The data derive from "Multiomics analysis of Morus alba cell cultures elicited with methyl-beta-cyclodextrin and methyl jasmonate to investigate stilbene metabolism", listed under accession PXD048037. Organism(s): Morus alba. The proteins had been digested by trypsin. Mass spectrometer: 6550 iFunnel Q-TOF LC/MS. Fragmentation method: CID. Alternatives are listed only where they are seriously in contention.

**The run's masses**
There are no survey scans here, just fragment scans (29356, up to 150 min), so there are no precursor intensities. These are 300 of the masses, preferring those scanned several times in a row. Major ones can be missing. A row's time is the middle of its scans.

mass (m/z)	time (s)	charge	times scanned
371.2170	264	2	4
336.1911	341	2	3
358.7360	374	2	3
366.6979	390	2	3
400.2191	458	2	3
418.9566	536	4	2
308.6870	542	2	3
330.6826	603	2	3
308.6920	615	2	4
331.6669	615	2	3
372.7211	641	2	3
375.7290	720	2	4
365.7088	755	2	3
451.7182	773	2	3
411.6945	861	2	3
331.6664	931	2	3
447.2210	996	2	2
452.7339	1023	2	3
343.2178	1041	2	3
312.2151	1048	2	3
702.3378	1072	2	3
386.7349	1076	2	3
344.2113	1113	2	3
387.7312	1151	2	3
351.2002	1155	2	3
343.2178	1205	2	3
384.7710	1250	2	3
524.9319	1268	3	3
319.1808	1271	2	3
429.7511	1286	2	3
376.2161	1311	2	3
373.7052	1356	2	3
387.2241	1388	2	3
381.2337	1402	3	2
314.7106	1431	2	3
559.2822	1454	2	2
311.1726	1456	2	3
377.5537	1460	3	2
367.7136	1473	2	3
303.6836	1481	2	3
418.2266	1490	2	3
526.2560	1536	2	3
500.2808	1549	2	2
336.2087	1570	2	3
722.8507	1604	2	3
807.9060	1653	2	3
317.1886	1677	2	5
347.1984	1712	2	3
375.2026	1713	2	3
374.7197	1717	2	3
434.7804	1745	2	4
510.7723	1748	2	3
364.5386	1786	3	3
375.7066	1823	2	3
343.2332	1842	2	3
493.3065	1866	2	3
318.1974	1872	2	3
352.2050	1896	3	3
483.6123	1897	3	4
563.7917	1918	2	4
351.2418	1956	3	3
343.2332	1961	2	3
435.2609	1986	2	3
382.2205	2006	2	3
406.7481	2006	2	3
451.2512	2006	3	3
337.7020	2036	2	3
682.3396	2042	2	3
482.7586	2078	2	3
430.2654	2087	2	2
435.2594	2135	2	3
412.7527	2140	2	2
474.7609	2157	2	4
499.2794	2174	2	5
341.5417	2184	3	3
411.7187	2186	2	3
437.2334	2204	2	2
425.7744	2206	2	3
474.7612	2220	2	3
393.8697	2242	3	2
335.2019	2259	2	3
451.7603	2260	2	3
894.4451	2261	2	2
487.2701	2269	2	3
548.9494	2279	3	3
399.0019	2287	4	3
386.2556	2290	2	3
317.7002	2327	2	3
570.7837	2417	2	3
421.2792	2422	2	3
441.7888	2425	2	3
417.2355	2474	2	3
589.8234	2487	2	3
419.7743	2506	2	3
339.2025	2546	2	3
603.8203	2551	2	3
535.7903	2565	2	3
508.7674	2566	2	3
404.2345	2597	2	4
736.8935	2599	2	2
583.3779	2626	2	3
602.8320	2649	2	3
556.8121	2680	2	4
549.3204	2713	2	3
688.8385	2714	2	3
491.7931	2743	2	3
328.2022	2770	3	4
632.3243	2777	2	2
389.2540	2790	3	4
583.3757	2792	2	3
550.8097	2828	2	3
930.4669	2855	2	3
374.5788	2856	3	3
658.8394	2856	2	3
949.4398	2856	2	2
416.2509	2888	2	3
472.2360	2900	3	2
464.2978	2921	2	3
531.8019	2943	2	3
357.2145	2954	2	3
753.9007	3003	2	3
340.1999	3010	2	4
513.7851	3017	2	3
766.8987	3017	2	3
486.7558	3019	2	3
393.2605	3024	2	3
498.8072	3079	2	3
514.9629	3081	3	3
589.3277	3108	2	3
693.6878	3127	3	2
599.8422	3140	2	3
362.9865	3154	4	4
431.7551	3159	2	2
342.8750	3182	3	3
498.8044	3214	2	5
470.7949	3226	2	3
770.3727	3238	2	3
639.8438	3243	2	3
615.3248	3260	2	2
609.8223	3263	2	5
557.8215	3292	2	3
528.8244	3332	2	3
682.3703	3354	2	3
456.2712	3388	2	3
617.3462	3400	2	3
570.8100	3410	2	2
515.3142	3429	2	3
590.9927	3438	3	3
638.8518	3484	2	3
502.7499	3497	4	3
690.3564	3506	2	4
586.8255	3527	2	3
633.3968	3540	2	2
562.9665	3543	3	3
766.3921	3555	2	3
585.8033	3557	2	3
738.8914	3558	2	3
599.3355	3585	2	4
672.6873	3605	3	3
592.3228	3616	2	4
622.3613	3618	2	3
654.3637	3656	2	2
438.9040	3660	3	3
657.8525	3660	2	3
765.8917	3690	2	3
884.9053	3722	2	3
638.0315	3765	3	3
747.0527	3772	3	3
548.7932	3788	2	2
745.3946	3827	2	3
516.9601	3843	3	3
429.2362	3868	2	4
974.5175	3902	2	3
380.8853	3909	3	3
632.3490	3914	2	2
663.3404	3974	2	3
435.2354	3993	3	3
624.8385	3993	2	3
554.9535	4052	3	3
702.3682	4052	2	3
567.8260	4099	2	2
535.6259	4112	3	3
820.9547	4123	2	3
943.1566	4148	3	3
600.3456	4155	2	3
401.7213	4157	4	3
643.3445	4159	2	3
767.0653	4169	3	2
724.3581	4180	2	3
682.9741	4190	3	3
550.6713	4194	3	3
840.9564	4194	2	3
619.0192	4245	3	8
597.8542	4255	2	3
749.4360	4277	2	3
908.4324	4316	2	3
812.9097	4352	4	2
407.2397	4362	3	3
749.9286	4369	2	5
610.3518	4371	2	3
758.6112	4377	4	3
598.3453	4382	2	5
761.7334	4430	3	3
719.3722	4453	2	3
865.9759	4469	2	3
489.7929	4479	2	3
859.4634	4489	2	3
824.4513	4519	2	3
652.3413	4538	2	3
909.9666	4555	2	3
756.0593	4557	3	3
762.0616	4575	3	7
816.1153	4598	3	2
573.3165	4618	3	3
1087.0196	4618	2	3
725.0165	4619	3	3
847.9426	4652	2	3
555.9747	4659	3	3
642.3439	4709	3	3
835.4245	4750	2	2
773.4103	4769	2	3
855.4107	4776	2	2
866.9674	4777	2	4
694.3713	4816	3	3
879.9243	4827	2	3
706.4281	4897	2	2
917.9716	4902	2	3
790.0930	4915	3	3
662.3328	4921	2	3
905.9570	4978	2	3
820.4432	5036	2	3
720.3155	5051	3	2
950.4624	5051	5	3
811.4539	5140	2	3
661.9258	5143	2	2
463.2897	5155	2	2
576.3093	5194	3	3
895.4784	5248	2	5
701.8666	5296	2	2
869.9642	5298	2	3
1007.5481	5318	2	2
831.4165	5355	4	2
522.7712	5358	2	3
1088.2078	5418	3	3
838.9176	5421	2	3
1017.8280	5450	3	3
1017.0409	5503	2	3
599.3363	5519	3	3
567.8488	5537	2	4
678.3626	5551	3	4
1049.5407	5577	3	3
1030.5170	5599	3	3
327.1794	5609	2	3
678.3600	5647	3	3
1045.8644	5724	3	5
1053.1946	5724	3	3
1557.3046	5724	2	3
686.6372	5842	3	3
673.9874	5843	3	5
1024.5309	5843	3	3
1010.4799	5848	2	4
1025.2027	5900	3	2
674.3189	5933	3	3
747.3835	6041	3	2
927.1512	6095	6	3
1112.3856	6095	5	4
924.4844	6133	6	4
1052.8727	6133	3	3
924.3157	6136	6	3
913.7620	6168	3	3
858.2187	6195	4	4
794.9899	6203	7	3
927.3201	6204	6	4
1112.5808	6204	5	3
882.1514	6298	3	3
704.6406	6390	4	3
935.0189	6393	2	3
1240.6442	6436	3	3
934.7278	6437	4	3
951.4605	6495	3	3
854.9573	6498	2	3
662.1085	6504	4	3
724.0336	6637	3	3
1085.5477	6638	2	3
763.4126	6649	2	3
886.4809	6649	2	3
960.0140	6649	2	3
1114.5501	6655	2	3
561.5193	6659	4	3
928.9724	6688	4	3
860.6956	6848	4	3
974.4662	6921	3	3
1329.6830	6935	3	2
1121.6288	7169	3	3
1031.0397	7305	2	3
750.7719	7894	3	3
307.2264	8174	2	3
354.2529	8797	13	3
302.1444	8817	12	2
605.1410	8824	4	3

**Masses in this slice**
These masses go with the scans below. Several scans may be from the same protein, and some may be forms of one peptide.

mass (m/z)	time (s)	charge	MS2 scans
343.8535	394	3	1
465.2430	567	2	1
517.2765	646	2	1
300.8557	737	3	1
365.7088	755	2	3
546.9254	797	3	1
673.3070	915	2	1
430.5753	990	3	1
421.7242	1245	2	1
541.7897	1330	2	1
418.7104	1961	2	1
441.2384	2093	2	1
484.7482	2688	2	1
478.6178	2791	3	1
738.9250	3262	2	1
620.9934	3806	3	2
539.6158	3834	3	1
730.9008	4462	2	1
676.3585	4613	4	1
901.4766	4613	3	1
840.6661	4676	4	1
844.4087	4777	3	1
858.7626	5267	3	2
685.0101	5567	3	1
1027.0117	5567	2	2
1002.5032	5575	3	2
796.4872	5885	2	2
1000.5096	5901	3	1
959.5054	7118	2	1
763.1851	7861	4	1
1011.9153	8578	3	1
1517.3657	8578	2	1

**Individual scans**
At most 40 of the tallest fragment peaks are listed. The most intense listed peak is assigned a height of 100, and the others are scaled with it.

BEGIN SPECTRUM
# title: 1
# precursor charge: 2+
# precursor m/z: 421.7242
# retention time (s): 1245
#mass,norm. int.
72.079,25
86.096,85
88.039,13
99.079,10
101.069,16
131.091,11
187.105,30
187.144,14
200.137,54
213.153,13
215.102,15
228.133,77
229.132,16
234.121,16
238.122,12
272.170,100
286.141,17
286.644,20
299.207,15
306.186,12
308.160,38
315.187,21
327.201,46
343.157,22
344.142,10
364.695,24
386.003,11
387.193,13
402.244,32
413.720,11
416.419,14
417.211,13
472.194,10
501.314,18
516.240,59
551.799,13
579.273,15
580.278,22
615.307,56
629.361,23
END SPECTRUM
Fragment matches: 272.17 y2 +PR, 387.19 y3 +D, 516.24 y4 +E, 615.31 y5 +V, 308.16 y5²⁺, 364.70 y6²⁺ +L, 228.13 b3 +GGL, 327.20 b4 +V, 200.14 a3, 299.21 a4, 344.14 internal-VED, 72.08 immonium V, 86.10 immonium L/I, 88.04 immonium D
Proposed sequence: GGLVEDPR, high
Protein: Response to desiccation 29B protein (A0A6G8IRU5, Morus alba)

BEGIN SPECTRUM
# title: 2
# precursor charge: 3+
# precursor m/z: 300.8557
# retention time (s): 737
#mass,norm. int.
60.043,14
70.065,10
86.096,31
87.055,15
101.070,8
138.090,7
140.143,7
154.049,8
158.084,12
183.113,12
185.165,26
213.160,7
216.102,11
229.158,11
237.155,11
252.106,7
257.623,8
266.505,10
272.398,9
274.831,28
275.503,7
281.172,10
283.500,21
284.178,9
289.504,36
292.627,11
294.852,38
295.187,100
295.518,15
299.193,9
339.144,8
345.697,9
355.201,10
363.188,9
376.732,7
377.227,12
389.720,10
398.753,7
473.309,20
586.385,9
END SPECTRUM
Fragment matches: 473.31 y4, 237.16 y4²⁺, 586.39 y5 +I, 229.16 y6³⁺ +V, 87.06 a1, 294.85 p-H2O³⁺, 70.07 immonium P, 86.10 immonium L/I
Proposed sequence: NTVIPTKK, fairly high
Protein: Luminal-binding protein 5 (L484_007819, W9RWI9, Morus notabilis)

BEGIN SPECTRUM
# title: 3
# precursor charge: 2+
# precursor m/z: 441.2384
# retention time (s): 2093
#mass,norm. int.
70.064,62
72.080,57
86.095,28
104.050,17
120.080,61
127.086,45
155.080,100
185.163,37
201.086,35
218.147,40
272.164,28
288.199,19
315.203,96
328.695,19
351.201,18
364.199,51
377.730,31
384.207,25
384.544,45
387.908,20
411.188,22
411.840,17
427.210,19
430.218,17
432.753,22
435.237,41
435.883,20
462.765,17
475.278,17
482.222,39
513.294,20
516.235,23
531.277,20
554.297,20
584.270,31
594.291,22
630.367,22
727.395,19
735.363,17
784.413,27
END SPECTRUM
Fragment matches: 218.15 y2 +AK, 315.20 y3 +P, 531.28 y5 +TD, 727.40 y7 +PV, 364.20 y7²⁺, 784.41 y8 +G, 155.08 b2 +PG, 351.20 b4 +PV, 735.36 b8, 384.21 y8-NH3²⁺, 127.09 a2, 70.06 immonium P, 72.08 immonium V
Proposed sequence: PGPVTDPAK, fairly high
Protein: Glutamine synthetase (L484_001109, W9SNP7, Morus notabilis)

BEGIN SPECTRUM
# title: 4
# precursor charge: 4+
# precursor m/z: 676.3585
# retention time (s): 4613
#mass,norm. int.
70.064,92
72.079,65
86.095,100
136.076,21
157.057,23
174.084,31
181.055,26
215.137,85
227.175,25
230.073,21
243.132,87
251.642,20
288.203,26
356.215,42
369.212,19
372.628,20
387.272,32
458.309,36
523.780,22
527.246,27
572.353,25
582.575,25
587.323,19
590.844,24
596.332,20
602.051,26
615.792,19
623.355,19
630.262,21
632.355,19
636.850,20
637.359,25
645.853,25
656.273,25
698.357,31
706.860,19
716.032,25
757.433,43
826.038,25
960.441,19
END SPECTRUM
Fragment matches: 288.20 y2 +IR, 387.27 y3 +V, 458.31 y4 +A, 572.35 y5 +N, 757.43 y7 +AN, 706.86 y13²⁺, 243.13 b2 +LE, 356.22 b3 +I, 596.33 b11²⁺, 645.85 b12²⁺ +V, 698.36 y13-NH3²⁺, 587.32 b11-H2O²⁺, 636.85 b12-H2O²⁺, 215.14 a2, 227.18 internal-II, 527.25 internal-PISND, 70.06 immonium P, 72.08 immonium V, 86.10 immonium L/I
Proposed sequence: LEIIGNLVHDSVPISNDEANNAVIR, fairly high
Protein: serine--tRNA ligase (L484_001167, W9RWJ2, Morus notabilis)

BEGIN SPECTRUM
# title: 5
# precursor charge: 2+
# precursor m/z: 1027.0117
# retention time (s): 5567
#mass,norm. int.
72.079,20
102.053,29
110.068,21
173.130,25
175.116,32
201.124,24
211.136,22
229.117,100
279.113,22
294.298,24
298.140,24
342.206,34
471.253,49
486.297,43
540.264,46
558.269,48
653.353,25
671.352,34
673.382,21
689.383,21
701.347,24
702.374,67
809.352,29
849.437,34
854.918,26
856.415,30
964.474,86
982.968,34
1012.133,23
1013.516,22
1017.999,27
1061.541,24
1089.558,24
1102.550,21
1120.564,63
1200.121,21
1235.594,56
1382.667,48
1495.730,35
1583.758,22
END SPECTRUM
Fragment matches: 175.12 y1 +R, 486.30 y4 +PLT, 702.37 y6 +SE, 849.44 y7 +F, 964.47 y8 +D, 1120.56 y10 +GV, 1235.59 y11 +D, 1382.67 y12 +F, 1495.73 y13 +L, 856.42 y15²⁺ +ES, 229.12 b2 +VE, 342.21 b3 +I, 471.25 b4 +E, 558.27 b5 +S, 671.35 b6 +L, 1089.56 b10, 1102.55 y10-H2O, 540.26 b5-H2O, 653.35 b6-H2O, 201.12 a2, 1018.00 p-H2O²⁺, 72.08 immonium V, 102.05 immonium E
Proposed sequence: VEIESLFDGVDFSEPLTR, high
Protein: Luminal-binding protein 5 (L484_007819, W9RWI9, Morus notabilis)

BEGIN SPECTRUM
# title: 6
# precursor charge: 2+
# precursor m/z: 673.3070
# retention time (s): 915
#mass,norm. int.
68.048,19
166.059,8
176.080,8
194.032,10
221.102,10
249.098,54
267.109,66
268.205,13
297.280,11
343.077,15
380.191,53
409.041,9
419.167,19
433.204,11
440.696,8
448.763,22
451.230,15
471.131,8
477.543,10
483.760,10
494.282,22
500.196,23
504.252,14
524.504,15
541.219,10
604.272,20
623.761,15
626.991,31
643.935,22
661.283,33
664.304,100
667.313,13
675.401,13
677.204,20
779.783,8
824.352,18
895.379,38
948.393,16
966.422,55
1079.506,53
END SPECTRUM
Fragment matches: 604.27 y5, 661.28 y6 +G, 824.35 y7 +Y, 895.38 y8 +A, 966.42 y9 +A, 1079.51 y10 +I, 267.11 b2 +EH, 380.19 b3 +I, 451.23 b4 +A, 249.10 b2-H2O, 504.25 b5-H2O, 667.31 b6-H2O, 664.30 p-H2O²⁺
Proposed sequence: EHIAAYGEGNER, high
Protein: Glutamine synthetase (L484_001109, W9SNP7, Morus notabilis)

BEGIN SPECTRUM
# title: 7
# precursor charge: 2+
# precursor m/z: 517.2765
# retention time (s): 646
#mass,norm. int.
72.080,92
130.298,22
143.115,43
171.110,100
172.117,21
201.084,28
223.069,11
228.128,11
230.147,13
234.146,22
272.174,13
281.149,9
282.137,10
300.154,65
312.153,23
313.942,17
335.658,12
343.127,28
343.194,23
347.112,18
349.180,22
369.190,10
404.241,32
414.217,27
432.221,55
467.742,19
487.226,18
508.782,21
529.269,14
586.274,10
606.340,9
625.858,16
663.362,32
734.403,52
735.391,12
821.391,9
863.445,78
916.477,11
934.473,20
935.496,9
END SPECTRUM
Fragment matches: 234.15 y2 +SK, 404.24 y4 +AV, 606.34 y6 +TT, 663.36 y7 +G, 734.40 y8 +A, 863.45 y9 +E, 432.22 y9²⁺, 934.47 y10 +A, 467.74 y10²⁺, 171.11 b2 +VA, 300.15 b3 +E, 529.27 b6 +AGT, 916.48 y10-H2O, 282.14 b3-H2O, 143.12 a2, 201.08 internal-AE, 72.08 immonium V
Proposed sequence: VAEAGTTAVSK, fairly high
Protein: Response to desiccation 29B protein (A0A6G8IRU5, Morus alba)

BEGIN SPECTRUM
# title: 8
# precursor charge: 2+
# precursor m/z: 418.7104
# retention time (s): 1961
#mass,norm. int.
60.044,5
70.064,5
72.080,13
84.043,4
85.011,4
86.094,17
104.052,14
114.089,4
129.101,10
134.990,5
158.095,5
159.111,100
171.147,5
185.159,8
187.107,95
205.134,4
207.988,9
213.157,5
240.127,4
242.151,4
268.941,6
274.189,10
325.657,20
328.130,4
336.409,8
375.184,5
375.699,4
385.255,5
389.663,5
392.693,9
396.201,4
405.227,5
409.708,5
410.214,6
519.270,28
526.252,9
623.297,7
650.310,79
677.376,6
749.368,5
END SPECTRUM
Fragment matches: 274.19 y2 +VR, 405.23 y3 +M, 519.27 y4 +N, 650.31 y5 +M, 325.66 y5²⁺, 187.11 b2 +SV, 158.10 y1-NH3, 60.04 a1, 159.11 a2, 409.71 p-H2O²⁺, 72.08 immonium V, 104.05 immonium M
Proposed sequence: SVMNMVR, high
Protein: Response to desiccation 29B protein (A0A6G8IRU5, Morus alba)

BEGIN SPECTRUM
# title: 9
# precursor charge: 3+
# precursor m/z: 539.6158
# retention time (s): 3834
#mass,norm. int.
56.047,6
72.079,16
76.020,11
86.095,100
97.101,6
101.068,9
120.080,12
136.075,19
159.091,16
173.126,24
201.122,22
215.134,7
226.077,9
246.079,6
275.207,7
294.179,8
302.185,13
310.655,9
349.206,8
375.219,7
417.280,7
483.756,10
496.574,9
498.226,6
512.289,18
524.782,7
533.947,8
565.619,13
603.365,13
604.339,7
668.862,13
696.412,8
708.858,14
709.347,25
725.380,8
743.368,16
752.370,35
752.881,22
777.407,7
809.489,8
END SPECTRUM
Fragment matches: 512.29 y4, 696.41 y6 +AL, 809.49 y7 +I, 708.86 y12²⁺, 752.37 y13²⁺ +S, 201.12 b2 +LS, 743.37 y13-H2O²⁺, 173.13 a2, 86.10 immonium L/I, 136.08 immonium Y
Proposed sequence: LSDEAYEIALSHIR, fairly high
Protein: ATP-dependent zinc metalloprotease FTSH 2 (L484_021363, W9RHR9, Morus notabilis)

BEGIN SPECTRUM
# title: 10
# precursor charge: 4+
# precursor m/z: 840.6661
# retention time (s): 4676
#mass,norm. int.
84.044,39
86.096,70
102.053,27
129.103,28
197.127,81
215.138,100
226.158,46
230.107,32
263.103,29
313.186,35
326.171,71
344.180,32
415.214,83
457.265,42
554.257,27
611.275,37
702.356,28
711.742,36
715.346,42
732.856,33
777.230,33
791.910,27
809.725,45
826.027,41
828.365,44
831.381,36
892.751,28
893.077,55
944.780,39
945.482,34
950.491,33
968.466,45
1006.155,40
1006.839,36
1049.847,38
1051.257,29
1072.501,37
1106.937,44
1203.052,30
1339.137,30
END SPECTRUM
Fragment matches: 554.26 y11²⁺, 611.28 y12²⁺ +N, 1203.05 y22²⁺, 831.38 y23³⁺ +S, 892.75 y25³⁺ +AL, 944.78 y27³⁺ +GV, 968.47 y28³⁺ +A, 1006.16 y29³⁺ +I, 215.14 b2 +IT, 344.18 b3 +E, 457.27 b4 +I, 129.10 y1-H2O, 197.13 b2-H2O, 326.17 b3-H2O, 263.10 internal-FD, 415.21 internal-TEIA, 84.04 immonium E-H2O, 86.10 immonium L/I, 102.05 immonium E
Proposed sequence: ITEIAGVALSFDPKPIQGDWNGAGAHTN(+0.98)YSTK, low; ITEIAGVALSFDPKPIQGDWN(+0.98)GAGAHTNYSTK, very low
Protein: Glutamine synthetase (L484_001109, W9SNP7, Morus notabilis), if the peptide is right

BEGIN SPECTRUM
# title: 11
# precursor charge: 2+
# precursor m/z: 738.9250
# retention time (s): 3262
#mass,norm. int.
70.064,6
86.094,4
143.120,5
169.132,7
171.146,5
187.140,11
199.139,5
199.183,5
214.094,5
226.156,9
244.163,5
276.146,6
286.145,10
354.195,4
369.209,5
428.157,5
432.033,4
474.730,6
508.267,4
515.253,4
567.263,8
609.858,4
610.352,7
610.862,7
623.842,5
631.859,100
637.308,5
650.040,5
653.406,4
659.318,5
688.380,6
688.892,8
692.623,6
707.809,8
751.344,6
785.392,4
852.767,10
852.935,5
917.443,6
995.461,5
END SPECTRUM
Fragment matches: nothing assigned
Proposed sequence: unidentified

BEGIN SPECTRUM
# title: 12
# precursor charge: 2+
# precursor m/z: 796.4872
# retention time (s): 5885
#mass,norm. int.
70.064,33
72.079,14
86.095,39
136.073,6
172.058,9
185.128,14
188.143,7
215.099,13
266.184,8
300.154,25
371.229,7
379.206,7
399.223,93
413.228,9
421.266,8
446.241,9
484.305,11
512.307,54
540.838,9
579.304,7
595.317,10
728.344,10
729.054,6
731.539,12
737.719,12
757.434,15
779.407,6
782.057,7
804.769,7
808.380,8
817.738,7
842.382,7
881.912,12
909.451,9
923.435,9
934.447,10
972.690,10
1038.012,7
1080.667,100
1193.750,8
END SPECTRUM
Fragment matches: 757.43 y7, 1080.67 y10 +PLL, 540.84 y10²⁺, 1193.75 y11 +I, 185.13 b2 +AI, 300.15 b3 +D, 399.22 b4 +V, 512.31 b5 +I, 371.23 y3-H2O, 70.06 immonium P, 72.08 immonium V, 86.10 immonium L/I
Proposed sequence: AIDVIPLLTPAVLEK, fairly high
Protein: Probable voltage-gated potassium channel subunit beta (L484_017907, W9R938, Morus notabilis)

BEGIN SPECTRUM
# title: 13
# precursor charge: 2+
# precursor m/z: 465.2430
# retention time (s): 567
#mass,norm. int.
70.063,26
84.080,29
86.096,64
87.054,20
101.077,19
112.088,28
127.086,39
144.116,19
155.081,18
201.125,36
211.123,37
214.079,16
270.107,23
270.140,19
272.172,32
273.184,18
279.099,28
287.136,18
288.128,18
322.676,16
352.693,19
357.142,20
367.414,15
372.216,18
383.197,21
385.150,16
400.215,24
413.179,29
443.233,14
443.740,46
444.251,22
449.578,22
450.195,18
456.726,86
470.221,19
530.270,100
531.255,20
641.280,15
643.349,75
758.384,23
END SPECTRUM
Fragment matches: 272.17 y2 +PR, 443.23 y4 +GN, 530.27 y5 +S, 643.35 y6 +I, 758.38 y7 +D, 287.14 b2 +K(+43.01)D, 400.22 b3 +I, 270.11 b2-NH3, 383.20 b3-NH3, 470.22 b4-NH3, 641.28 b6-NH3, 144.12 a1, 456.73 p-NH3²⁺, 201.13 internal-IS, 70.06 immonium P, 86.10 immonium L/I, 112.09 immonium R-NH3
Proposed sequence: K(+43.01)DISGNPR, fairly high
Protein: Heat shock 70 kDa protein 4 (L484_026318, W9R8D4, Morus notabilis)

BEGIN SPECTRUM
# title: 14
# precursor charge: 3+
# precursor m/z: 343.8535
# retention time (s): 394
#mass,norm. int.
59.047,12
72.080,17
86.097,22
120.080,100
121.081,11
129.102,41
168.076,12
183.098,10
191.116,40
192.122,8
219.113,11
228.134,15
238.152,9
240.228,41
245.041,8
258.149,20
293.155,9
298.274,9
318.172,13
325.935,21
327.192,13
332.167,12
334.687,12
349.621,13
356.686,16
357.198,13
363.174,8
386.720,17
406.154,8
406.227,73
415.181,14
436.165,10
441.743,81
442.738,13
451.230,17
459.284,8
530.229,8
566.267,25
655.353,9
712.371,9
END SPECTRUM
Fragment matches: 655.35 y5, 712.37 y6 +G, 356.69 y6²⁺, 406.23 y7²⁺ +V, 441.74 y8²⁺ +A, 219.11 b2 +FA, 129.10 y1-H2O, 357.20 b4-H2O, 191.12 a2, 228.13 internal-AVG, 72.08 immonium V, 120.08 immonium F
Proposed sequence: FAVGEHNKK, fairly high
Protein: Cysteine proteinase inhibitor (L484_004721, W9RU19, Morus notabilis)

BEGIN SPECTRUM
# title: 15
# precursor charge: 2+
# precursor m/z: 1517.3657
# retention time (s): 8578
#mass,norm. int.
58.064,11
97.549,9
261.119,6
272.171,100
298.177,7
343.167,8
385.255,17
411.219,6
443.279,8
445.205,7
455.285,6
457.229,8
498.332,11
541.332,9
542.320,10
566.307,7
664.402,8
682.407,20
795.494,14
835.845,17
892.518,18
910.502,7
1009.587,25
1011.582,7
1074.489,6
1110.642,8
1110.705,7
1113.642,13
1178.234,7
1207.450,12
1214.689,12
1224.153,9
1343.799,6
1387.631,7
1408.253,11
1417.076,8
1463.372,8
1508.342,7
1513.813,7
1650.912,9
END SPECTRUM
Fragment matches: 272.17 y2 +PR, 385.26 y3 +I, 498.33 y4 +L, 1113.64 y11, 1214.69 y12 +T, 1513.81 y15 +GIE, 682.41 b6, 795.49 b7 +L, 1009.59 b9 +DV, 1110.64 b10 +T, 664.40 b6-H2O, 892.52 b8-H2O, 1508.34 p-H2O²⁺, 298.18 internal-VTP, 455.29 internal-DLLL
Proposed sequence: VQDLLLLDVTPLSLGIETAGGVMTVLIPR, low; VQDLLLLDVTPLSLGLETAGGVMTVLIPR, low
Protein: Heat shock 70 kDa protein 4 (L484_026318, W9R8D4, Morus notabilis)

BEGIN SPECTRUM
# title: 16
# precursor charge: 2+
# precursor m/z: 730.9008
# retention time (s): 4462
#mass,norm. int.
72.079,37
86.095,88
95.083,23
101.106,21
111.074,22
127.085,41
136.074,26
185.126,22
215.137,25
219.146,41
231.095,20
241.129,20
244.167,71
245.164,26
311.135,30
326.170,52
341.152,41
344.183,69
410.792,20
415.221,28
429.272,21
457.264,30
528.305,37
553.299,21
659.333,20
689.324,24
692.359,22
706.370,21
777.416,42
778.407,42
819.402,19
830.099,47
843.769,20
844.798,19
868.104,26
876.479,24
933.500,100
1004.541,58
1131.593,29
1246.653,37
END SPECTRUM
Fragment matches: 244.17 y2 +PK, 706.37 y6, 777.42 y7 +A, 876.48 y8 +V, 933.50 y9 +G, 1004.54 y10 +A, 1246.65 y12 +EI, 215.14 b2 +IT, 344.18 b3 +E, 457.26 b4 +I, 528.31 b5 +A, 326.17 b3-H2O, 429.27 a4, 231.10 internal-TE, 72.08 immonium V, 86.10 immonium L/I, 101.11 immonium K
Proposed sequence: ITEIAGVALSFDPK, high
Protein: Glutamine synthetase (L484_001109, W9SNP7, Morus notabilis)

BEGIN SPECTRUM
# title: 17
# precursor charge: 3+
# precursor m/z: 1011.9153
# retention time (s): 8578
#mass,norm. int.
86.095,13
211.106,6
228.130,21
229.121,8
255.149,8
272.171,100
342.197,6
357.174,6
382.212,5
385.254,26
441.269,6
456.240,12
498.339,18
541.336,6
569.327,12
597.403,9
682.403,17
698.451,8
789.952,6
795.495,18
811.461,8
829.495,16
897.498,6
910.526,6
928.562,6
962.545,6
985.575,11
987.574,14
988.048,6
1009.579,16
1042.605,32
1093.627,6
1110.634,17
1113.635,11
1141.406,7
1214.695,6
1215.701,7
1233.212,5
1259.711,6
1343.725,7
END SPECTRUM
Fragment matches: 272.17 y2 +PR, 385.25 y3 +I, 498.34 y4 +L, 597.40 y5 +V, 698.45 y6 +T, 829.50 y7 +M, 928.56 y8 +V, 985.58 y9 +G, 1042.61 y10 +G, 1113.64 y11 +A, 1214.70 y12 +T, 1343.73 y13 +E, 962.55 y19²⁺, 1233.21 y24²⁺, 228.13 b2 +VQ, 456.24 b4 +DL, 569.33 b5 +L, 682.40 b6 +L, 795.50 b7 +L, 910.53 b8 +D, 1009.58 b9 +V, 1110.63 b10 +T, 255.15 y2-NH3, 211.11 b2-NH3, 1093.63 b10-NH3, 357.17 internal-QDL, 441.27 internal-LLDV, 86.10 immonium L/I, 1215.70 y12 iso1
Proposed sequence: VQDLLLLDVTPLSLGIETAGGVMTVLIPR, low; VQDLLLLDVTPLSLGLETAGGVMTVLIPR, low
Protein: Heat shock 70 kDa protein 4 (L484_026318, W9R8D4, Morus notabilis)

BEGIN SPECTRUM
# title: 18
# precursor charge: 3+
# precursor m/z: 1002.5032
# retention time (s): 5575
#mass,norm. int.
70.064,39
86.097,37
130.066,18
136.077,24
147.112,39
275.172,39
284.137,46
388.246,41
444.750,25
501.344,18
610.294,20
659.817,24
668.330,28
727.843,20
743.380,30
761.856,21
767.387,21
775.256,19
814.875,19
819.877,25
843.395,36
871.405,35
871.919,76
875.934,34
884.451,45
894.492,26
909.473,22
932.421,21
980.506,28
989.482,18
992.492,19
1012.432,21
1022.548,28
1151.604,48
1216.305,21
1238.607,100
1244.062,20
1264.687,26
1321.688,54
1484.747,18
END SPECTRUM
Fragment matches: 147.11 y1 +K, 275.17 y2 +Q, 501.34 y4 +LL, 894.49 y7 +EYT, 1022.55 y8 +Q, 1151.60 y9 +E, 1264.69 y10 +I, 1321.69 y11 +G, 1484.75 y12 +Y, 884.45 y14²⁺ +PW, 909.47 b8, 980.51 b9 +A, 1238.61 b11 +EE, 668.33 b12²⁺ +P, 871.41 b15²⁺ +WYG, 992.49 b17²⁺ +IE, 875.93 y14-NH3²⁺, 1244.06 b21-H2O²⁺, 284.14 internal-PW, 70.06 immonium P, 86.10 immonium L/I, 136.08 immonium Y
Proposed sequence: IFSHPDVIAEEPWYGIEQEYTLLQK, high
Protein: Glutamine synthetase (L484_001109, W9SNP7, Morus notabilis)

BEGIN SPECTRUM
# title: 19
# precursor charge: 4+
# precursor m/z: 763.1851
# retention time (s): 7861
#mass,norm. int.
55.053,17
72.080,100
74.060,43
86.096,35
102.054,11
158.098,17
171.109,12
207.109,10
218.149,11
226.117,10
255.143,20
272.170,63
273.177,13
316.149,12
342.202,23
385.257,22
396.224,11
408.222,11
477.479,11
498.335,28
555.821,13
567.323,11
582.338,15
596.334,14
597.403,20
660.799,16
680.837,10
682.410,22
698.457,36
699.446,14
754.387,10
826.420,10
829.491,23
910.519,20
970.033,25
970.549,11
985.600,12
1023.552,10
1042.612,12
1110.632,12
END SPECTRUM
Fragment matches: 272.17 y2 +PR, 385.26 y3 +I, 498.34 y4 +L, 597.40 y5 +V, 698.46 y6 +T, 829.49 y7 +M, 1042.61 y10 +GGV, 970.03 y19²⁺, 682.41 b6, 910.52 b8 +LD, 1110.63 b10 +VT, 255.14 y2-NH3, 316.15 internal-DVT, 342.20 internal-DLL, 596.33 internal-PLSQGL, 72.08 immonium V, 74.06 immonium T, 86.10 immonium L/I, 102.05 immonium E
Proposed sequence: VQDLLLLDVTPLSQGLETAGGVMTVLIPR as its M+1 isotope, fairly high
Protein: a variant or close relative of Heat shock 70 kDa protein 4 (L484_026318, W9R8D4, Morus notabilis)

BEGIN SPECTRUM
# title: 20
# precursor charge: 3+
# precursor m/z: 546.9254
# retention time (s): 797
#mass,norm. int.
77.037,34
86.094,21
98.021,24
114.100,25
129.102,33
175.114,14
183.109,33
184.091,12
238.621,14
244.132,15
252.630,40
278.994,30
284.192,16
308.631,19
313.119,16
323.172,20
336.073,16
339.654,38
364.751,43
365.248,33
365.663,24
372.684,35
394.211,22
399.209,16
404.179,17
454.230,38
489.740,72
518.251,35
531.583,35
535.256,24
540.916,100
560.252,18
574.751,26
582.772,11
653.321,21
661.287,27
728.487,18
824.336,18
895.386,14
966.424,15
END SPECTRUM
Fragment matches: 661.29 y6, 895.39 y8 +AY, 966.42 y9 +A, 560.25 b4, 489.74 b8²⁺, 518.25 b9²⁺ +G, 582.77 b10²⁺ +E, 540.92 p-H2O³⁺, 86.09 immonium L/I
Proposed sequence: (+27.99)-HKEHIAAYGEGNER, very low; HK(+27.99)EHIAAYGEGNER, very low
Protein: Glutamine synthetase (L484_001109, W9SNP7, Morus notabilis), if the peptide is right

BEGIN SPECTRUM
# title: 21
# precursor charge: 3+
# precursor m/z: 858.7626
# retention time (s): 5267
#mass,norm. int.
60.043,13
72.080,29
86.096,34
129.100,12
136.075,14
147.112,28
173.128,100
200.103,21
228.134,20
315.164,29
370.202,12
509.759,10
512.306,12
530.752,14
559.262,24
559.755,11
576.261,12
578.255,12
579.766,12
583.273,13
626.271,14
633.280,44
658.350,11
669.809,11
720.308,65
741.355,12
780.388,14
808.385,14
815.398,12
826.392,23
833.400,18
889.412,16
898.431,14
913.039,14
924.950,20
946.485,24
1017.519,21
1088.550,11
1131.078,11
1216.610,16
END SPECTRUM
Fragment matches: 147.11 y1 +K, 576.26 y5, 633.28 y6 +G, 720.31 y7 +S, 833.40 y8 +L, 946.49 y9 +I, 1017.52 y10 +A, 1088.55 y11 +A, 1216.61 y12 +Q, 658.35 y13²⁺ +V, 315.16 b3 +SIN, 826.39 b8, 129.10 y1-H2O, 815.40 y8-H2O, 808.39 b8-H2O, 173.13 a2, 200.10 internal-QA, 228.13 internal-IN, 583.27 internal-PDEAVA, 60.04 immonium S, 72.08 immonium V, 86.10 immonium L/I, 136.08 immonium Y
Proposed sequence: SINPDEAVAYGAAVQAAILSGEGNEK, fairly high
Protein: Heat shock 70 kDa protein 4 (L484_026318, W9R8D4, Morus notabilis)

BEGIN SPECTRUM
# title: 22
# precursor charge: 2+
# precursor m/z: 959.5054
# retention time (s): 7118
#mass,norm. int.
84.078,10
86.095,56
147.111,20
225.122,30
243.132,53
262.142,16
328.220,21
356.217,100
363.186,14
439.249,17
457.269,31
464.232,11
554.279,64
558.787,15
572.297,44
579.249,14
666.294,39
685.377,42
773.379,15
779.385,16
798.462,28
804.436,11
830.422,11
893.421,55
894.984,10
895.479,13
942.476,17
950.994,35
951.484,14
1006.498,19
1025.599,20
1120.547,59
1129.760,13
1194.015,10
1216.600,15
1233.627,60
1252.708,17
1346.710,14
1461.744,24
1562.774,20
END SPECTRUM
Fragment matches: 147.11 y1 +K, 262.14 y2 +D, 363.19 y3 +T, 464.23 y4 +T, 666.29 y6 +SD, 779.39 y7 +L, 893.42 y8 +N, 1006.50 y9 +L, 1120.55 y10 +N, 1233.63 y11 +L, 1346.71 y12 +L, 1461.74 y13 +D, 1562.77 y14 +T, 894.98 y16²⁺ +LL, 243.13 b2 +(+42.01)-SL, 356.22 b3 +L, 457.27 b4 +T, 572.30 b5 +D, 685.38 b6 +L, 798.46 b7 +L, 1025.60 b9 +NL, 1252.71 b11 +NL, 1216.60 y11-NH3, 773.38 y14-NH3²⁺, 225.12 b2-H2O, 439.25 b4-H2O, 554.28 b5-H2O, 895.48 b8-NH3, 328.22 a3, 950.99 p-NH3²⁺, 86.10 immonium L/I
Proposed sequence: (+42.01)-SLLTDLLNLNLSDTTDK, high
Protein: Glutamine synthetase (L484_001109, W9SNP7, Morus notabilis)

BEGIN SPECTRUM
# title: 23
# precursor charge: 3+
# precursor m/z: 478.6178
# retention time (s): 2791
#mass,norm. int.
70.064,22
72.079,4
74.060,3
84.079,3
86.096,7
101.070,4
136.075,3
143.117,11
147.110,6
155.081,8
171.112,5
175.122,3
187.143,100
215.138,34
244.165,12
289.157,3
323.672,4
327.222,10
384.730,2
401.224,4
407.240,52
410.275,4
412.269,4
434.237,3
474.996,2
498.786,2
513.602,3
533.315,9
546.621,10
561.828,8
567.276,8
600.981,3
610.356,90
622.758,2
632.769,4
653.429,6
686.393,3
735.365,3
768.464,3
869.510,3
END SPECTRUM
Fragment matches: 147.11 y1 +K, 74.06 y1²⁺, 244.17 y2 +P, 653.43 y6, 327.22 y6²⁺, 768.46 y7 +D, 384.73 y7²⁺, 869.51 y8 +T, 533.32 y10²⁺ +PV, 561.83 y11²⁺ +G, 610.36 y12²⁺ +P, 407.24 y12³⁺, 215.14 b2 +TL, 187.14 a2, 155.08 internal-PG, 410.28 internal-PAKL, 567.28 internal-PGPVTD, 70.06 immonium P, 72.08 immonium V, 84.08 immonium K-NH3, 86.10 immonium L/I
Proposed sequence: TLPGPVTDPAKLPK, high
Protein: Glutamine synthetase (L484_001109, W9SNP7, Morus notabilis)

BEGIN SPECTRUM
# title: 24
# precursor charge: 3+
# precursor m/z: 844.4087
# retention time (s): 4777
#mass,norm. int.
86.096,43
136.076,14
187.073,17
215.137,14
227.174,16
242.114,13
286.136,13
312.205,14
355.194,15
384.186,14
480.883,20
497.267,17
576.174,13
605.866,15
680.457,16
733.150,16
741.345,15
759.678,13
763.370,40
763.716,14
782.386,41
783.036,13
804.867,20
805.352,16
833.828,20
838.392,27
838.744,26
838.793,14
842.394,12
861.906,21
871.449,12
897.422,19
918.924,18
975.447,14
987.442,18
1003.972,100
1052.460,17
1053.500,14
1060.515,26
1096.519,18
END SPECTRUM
Fragment matches: 741.35 y5, 897.42 y7 +GV, 804.87 y14²⁺, 918.92 y16²⁺ +DL, 1003.97 y18²⁺ +GI, 1060.52 y19²⁺ +I, 782.39 y22³⁺ +GPA, 187.07 b2 +GE, 838.39 p-H2O³⁺, 86.10 immonium L/I, 136.08 immonium Y
Proposed sequence: GEGPAIGIDLGTTYSCVGVWQHDR, fairly high
Protein: Heat shock 70 kDa protein 4 (L484_026318, W9R8D4, Morus notabilis)

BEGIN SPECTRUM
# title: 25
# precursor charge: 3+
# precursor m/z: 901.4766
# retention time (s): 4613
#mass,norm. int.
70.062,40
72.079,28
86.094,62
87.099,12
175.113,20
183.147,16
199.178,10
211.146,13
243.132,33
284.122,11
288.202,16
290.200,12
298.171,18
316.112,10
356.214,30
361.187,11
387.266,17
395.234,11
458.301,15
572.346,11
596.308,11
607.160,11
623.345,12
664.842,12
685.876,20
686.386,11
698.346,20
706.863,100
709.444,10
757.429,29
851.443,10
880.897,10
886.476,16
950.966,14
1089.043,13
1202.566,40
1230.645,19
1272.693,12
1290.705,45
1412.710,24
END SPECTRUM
The same neutral mass as scan 4, at another charge and at about the same time. Recurring here: scan 4's b2, b3, y2, y3, y4, y5, y7 and y13²⁺.
Fragment matches: 288.20 y2 +IR, 387.27 y3 +V, 458.30 y4 +A, 572.35 y5 +N, 686.39 y6 +N, 757.43 y7 +A, 886.48 y8 +E, 1202.57 y11 +SND, 1412.71 y13 +PI, 706.86 y13²⁺, 1089.04 y20²⁺, 1230.65 y23²⁺ +IIG, 243.13 b2 +LE, 356.21 b3 +I, 596.31 b11²⁺, 1290.71 b12 +V, 851.44 b16²⁺, 698.35 y13-NH3²⁺, 623.35 b6-NH3, 1272.69 b12-H2O, 685.88 b13-NH3²⁺, 316.11 internal-DEA, 70.06 immonium P, 72.08 immonium V, 86.09 immonium L/I, 87.10 immonium L/I iso1
Proposed sequence: LEIIGNLVHDSVPISNDEANNAVIR, high
Protein: serine--tRNA ligase (L484_001167, W9RWJ2, Morus notabilis)

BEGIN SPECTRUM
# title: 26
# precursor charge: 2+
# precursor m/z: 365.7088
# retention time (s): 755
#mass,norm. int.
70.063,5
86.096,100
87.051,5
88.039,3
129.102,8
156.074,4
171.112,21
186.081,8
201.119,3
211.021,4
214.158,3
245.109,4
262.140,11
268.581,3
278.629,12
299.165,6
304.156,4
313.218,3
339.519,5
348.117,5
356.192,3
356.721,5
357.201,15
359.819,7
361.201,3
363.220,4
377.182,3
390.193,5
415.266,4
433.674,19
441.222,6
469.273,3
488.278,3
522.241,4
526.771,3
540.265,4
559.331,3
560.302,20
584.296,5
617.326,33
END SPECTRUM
Fragment matches: 262.14 y2 +DK, 390.19 y3 +Q, 560.30 y5 +GI, 617.33 y6 +G, 171.11 b2 +LG, 469.27 b5 +GIQ, 584.30 b6 +D, 129.10 y1-H2O, 245.11 y2-NH3, 357.20 p-NH3²⁺, 356.19 internal-GGIQ, 86.10 immonium L/I, 88.04 immonium D
Proposed sequence: LGGIQDK, fairly high
Protein: Cysteine proteinase inhibitor (L484_004721, W9RU19, Morus notabilis)

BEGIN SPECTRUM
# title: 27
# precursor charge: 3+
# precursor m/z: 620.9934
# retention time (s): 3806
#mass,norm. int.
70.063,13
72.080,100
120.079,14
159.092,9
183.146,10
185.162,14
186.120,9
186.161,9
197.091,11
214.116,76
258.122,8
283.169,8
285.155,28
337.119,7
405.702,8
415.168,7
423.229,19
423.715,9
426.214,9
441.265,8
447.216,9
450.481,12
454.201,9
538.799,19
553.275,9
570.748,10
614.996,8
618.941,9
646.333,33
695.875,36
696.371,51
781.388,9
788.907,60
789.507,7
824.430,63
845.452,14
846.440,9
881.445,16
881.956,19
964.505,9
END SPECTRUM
Fragment matches: nothing assigned
Proposed sequence: none found

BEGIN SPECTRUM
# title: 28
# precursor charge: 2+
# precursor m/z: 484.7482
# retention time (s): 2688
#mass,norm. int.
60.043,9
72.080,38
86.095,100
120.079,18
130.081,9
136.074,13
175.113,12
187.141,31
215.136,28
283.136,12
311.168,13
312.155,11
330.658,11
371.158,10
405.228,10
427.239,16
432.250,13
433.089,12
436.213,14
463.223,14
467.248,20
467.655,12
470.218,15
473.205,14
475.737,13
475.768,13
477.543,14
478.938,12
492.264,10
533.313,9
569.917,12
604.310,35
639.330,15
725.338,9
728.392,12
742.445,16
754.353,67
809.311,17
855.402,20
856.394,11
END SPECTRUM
Fragment matches: 405.23 y3 +MVR, 492.26 y4 +S, 639.33 y5 +F, 754.35 y6 +D, 855.40 y7 +T, 215.14 b2 +LT, 311.17 y5-H2O²⁺, 312.16 b3-H2O, 187.14 a2, 475.74 p-H2O²⁺, 60.04 immonium S, 72.08 immonium V, 86.10 immonium L/I, 120.08 immonium F
Proposed sequence: LTDFSMVR, high
Protein: Dynamin-related protein 1E (L484_023896, W9RDK7, Morus notabilis)

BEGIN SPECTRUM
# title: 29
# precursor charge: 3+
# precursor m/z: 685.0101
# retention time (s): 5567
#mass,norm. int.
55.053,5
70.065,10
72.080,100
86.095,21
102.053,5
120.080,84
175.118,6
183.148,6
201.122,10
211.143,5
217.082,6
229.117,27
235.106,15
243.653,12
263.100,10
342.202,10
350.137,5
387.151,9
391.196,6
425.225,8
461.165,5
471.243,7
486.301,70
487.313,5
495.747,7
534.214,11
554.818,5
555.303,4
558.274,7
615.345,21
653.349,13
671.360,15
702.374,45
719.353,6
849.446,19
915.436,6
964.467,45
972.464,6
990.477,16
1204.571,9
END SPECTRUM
Same neutral mass as scan 5, at another charge and at about the same time. Recurring here: scan 5's b4, b5, b6, y1, y4, y6, y7 and y8.
Fragment matches: 175.12 y1 +R, 486.30 y4 +PLT, 243.65 y4²⁺, 615.35 y5 +E, 702.37 y6 +S, 849.45 y7 +F, 425.23 y7²⁺, 964.47 y8 +D, 229.12 b2 +VE, 342.20 b3 +I, 471.24 b4 +E, 558.27 b5 +S, 671.36 b6 +L, 990.48 b9 +FDG, 1204.57 b11 +VD, 653.35 b6-H2O, 915.44 b8-H2O, 972.46 b9-H2O, 201.12 a2, 183.15 internal-PL-CO, 211.14 internal-PL, 217.08 internal-ES, 235.11 internal-FS, 263.10 internal-FD, 387.15 internal-DGVD, 70.07 immonium P, 72.08 immonium V, 86.10 immonium L/I, 120.08 immonium F
Proposed sequence: VEIESLFDGVDFSEPLTR, high
Protein: Luminal-binding protein 5 (L484_007819, W9RWI9, Morus notabilis)

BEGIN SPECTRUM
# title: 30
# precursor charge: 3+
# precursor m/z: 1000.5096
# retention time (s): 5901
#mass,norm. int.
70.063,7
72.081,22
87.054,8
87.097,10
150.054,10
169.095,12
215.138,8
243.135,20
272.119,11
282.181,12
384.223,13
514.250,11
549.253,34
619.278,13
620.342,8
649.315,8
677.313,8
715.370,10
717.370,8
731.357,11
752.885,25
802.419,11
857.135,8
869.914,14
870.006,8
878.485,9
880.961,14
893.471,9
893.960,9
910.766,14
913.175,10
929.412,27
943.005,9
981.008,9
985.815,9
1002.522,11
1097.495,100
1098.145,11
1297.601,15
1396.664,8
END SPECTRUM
Fragment matches: 619.28 y5, 929.41 y7 +YF, 1097.50 y9 +PA, 549.25 y9²⁺, 1297.60 y11 +TV, 649.32 y11²⁺, 1396.66 y12 +V, 243.14 b2 +EI, 514.25 b5 +AEA, 677.31 b6 +Y, 717.37 b13²⁺, 752.89 b14²⁺ +A, 802.42 b15²⁺ +V, 893.47 b17-H2O²⁺, 893.96 b17-NH3²⁺, 943.01 b18-H2O²⁺, 215.14 a2, 169.10 internal-PA, 384.22 internal-NAVV, 70.06 immonium P, 72.08 immonium V, 87.05 immonium N
Proposed sequence: EIAEAYLGSTIK(+43.01)NAVVTVPAYFNDSQR, very low
Protein: Heat shock 70 kDa protein 4 (L484_026318, W9R8D4, Morus notabilis), if the peptide is right

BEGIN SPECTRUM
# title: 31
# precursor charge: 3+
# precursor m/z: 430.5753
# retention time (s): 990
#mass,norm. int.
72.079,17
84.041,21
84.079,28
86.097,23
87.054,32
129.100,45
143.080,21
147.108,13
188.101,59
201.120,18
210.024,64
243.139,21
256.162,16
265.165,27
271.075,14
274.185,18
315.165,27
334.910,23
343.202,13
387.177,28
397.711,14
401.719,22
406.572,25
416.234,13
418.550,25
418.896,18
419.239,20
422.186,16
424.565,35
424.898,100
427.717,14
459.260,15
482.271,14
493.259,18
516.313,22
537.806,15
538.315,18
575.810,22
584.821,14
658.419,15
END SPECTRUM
Fragment matches: 537.81 y9²⁺, 201.12 y4-NH3²⁺, 427.72 b7-H2O²⁺, 87.05 a1, 188.10 a2, 424.57 p-H2O³⁺, 424.90 p-NH3³⁺, 86.10 immonium L/I
Proposed sequence: NTIKDEK(+43.01)IASK, very low; NTIKDEKIASK(+43.01), very low
Protein: a variant or close relative of Heat shock 70 kDa protein 4 (L484_026318, W9R8D4, Morus notabilis), if the peptide is right

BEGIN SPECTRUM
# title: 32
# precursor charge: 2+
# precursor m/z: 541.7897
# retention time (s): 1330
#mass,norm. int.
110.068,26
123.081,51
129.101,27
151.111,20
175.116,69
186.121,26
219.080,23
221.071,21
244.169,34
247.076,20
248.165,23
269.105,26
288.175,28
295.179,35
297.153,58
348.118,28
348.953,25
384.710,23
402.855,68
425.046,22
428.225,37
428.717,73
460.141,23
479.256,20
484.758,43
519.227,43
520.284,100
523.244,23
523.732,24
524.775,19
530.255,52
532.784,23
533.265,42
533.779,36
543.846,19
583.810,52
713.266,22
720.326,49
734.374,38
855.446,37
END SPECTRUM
Fragment matches: 175.12 y1 +R, 384.71 y6²⁺, 855.45 y7 +S, 428.23 y7²⁺, 484.76 y8²⁺ +L, 530.26 b5, 297.15 b3-H2O, 532.78 p-H2O²⁺, 533.27 p-NH3²⁺
Proposed sequence: (+43.01)-ALSSQHQIR, fairly high
Protein: Luminal-binding protein 5 (L484_007819, W9RWI9, Morus notabilis)

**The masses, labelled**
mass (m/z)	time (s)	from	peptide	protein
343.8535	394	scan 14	FAVGEHNKK	Cysteine proteinase inhibitor (W9RU19)
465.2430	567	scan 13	K(+43.01)DISGNPR	Heat shock 70 kDa protein 4 (W9R8D4)
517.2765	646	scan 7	VAEAGTTAVSK	Response to desiccation 29B protein (A0A6G8IRU5)
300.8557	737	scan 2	NTVIPTKK	Luminal-binding protein 5 (W9RWI9)
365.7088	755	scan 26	LGGIQDK	Cysteine proteinase inhibitor (W9RU19)
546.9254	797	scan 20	(+27.99)-HKEHIAAYGEGNER (only a guess)	Glutamine synthetase (W9SNP7), if the peptide is right
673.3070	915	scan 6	EHIAAYGEGNER	Glutamine synthetase (W9SNP7)
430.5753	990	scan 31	NTIKDEK(+43.01)IASK (only a guess)	a variant or close relative of Heat shock 70 kDa protein 4 (W9R8D4), if the peptide is right
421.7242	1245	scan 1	GGLVEDPR	Response to desiccation 29B protein (A0A6G8IRU5)
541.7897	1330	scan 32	(+43.01)-ALSSQHQIR	Luminal-binding protein 5 (W9RWI9)
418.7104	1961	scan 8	SVMNMVR	Response to desiccation 29B protein (A0A6G8IRU5)
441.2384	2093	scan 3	PGPVTDPAK	Glutamine synthetase (W9SNP7)
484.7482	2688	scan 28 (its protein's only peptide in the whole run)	LTDFSMVR	Dynamin-related protein 1E (W9RDK7) (rests on one peptide)
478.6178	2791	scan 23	TLPGPVTDPAKLPK	Glutamine synthetase (W9SNP7)
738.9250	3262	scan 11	unassigned	-
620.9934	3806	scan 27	unassigned	-
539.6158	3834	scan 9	LSDEAYEIALSHIR	ATP-dependent zinc metalloprotease FTSH 2 (W9RHR9)
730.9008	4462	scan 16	ITEIAGVALSFDPK	Glutamine synthetase (W9SNP7)
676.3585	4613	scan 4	LEIIGNLVHDSVPISNDEANNAVIR	serine--tRNA ligase (W9RWJ2)
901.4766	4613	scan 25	LEIIGNLVHDSVPISNDEANNAVIR	serine--tRNA ligase (W9RWJ2)
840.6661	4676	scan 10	ITEIAGVALSFDPKPIQGDWNGAGAHTN(+0.98)YSTK (only a guess)	Glutamine synthetase (W9SNP7), if the peptide is right
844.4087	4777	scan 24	GEGPAIGIDLGTTYSCVGVWQHDR	Heat shock 70 kDa protein 4 (W9R8D4)
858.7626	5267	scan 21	SINPDEAVAYGAAVQAAILSGEGNEK	Heat shock 70 kDa protein 4 (W9R8D4)
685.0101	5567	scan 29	VEIESLFDGVDFSEPLTR	Luminal-binding protein 5 (W9RWI9)
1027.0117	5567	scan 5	VEIESLFDGVDFSEPLTR	Luminal-binding protein 5 (W9RWI9)
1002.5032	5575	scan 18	IFSHPDVIAEEPWYGIEQEYTLLQK	Glutamine synthetase (W9SNP7)
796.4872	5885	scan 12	AIDVIPLLTPAVLEK	Probable voltage-gated potassium channel subunit beta (W9R938)
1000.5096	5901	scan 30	EIAEAYLGSTIK(+43.01)NAVVTVPAYFNDSQR (only a guess)	Heat shock 70 kDa protein 4 (W9R8D4), if the peptide is right
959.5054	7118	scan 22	(+42.01)-SLLTDLLNLNLSDTTDK	Glutamine synthetase (W9SNP7)
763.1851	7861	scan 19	VQDLLLLDVTPLSQGLETAGGVMTVLIPR as its M+1 isotope	a variant or close relative of Heat shock 70 kDa protein 4 (W9R8D4)
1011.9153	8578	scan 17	VQDLLLLDVTPLSLGIETAGGVMTVLIPR (I or L uncertain)	Heat shock 70 kDa protein 4 (W9R8D4)
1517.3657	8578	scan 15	VQDLLLLDVTPLSLGIETAGGVMTVLIPR (I or L uncertain)	Heat shock 70 kDa protein 4 (W9R8D4)

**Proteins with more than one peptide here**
- Scans 1, 7 and 8: 3 peptides of Response to desiccation 29B protein (A0A6G8IRU5, Morus alba). These scans cover residues 29-35, 127-134 and 325-335 of its 493 residues.
- Scans 2, 5, 29 and 32: 3 peptides of Luminal-binding protein 5 (L484_007819, W9RWI9, Morus notabilis). These scans cover residues 305-331 and 449-456 of its 667 residues.
- Scans 3, 6, 16, 18, 22 and 23: 6 peptides of Glutamine synthetase (L484_001109, W9SNP7, Morus notabilis). These scans cover residues 2-18, 39-52, 113-137, 224-237 and 279-290 of its 327 residues. Scans 10 and 20 may belong here too.
- Scans 13, 15, 17, 19, 21 and 24: 5 peptides of Heat shock 70 kDa protein 4 (L484_026318, W9R8D4, Morus notabilis) or of its close relatives. Scans 30 and 31 may belong here too.
- Scans 14 and 26: 2 peptides of Cysteine proteinase inhibitor (L484_004721, W9RU19, Morus notabilis). These scans cover residues 4-10 and 24-32 of its 101 residues.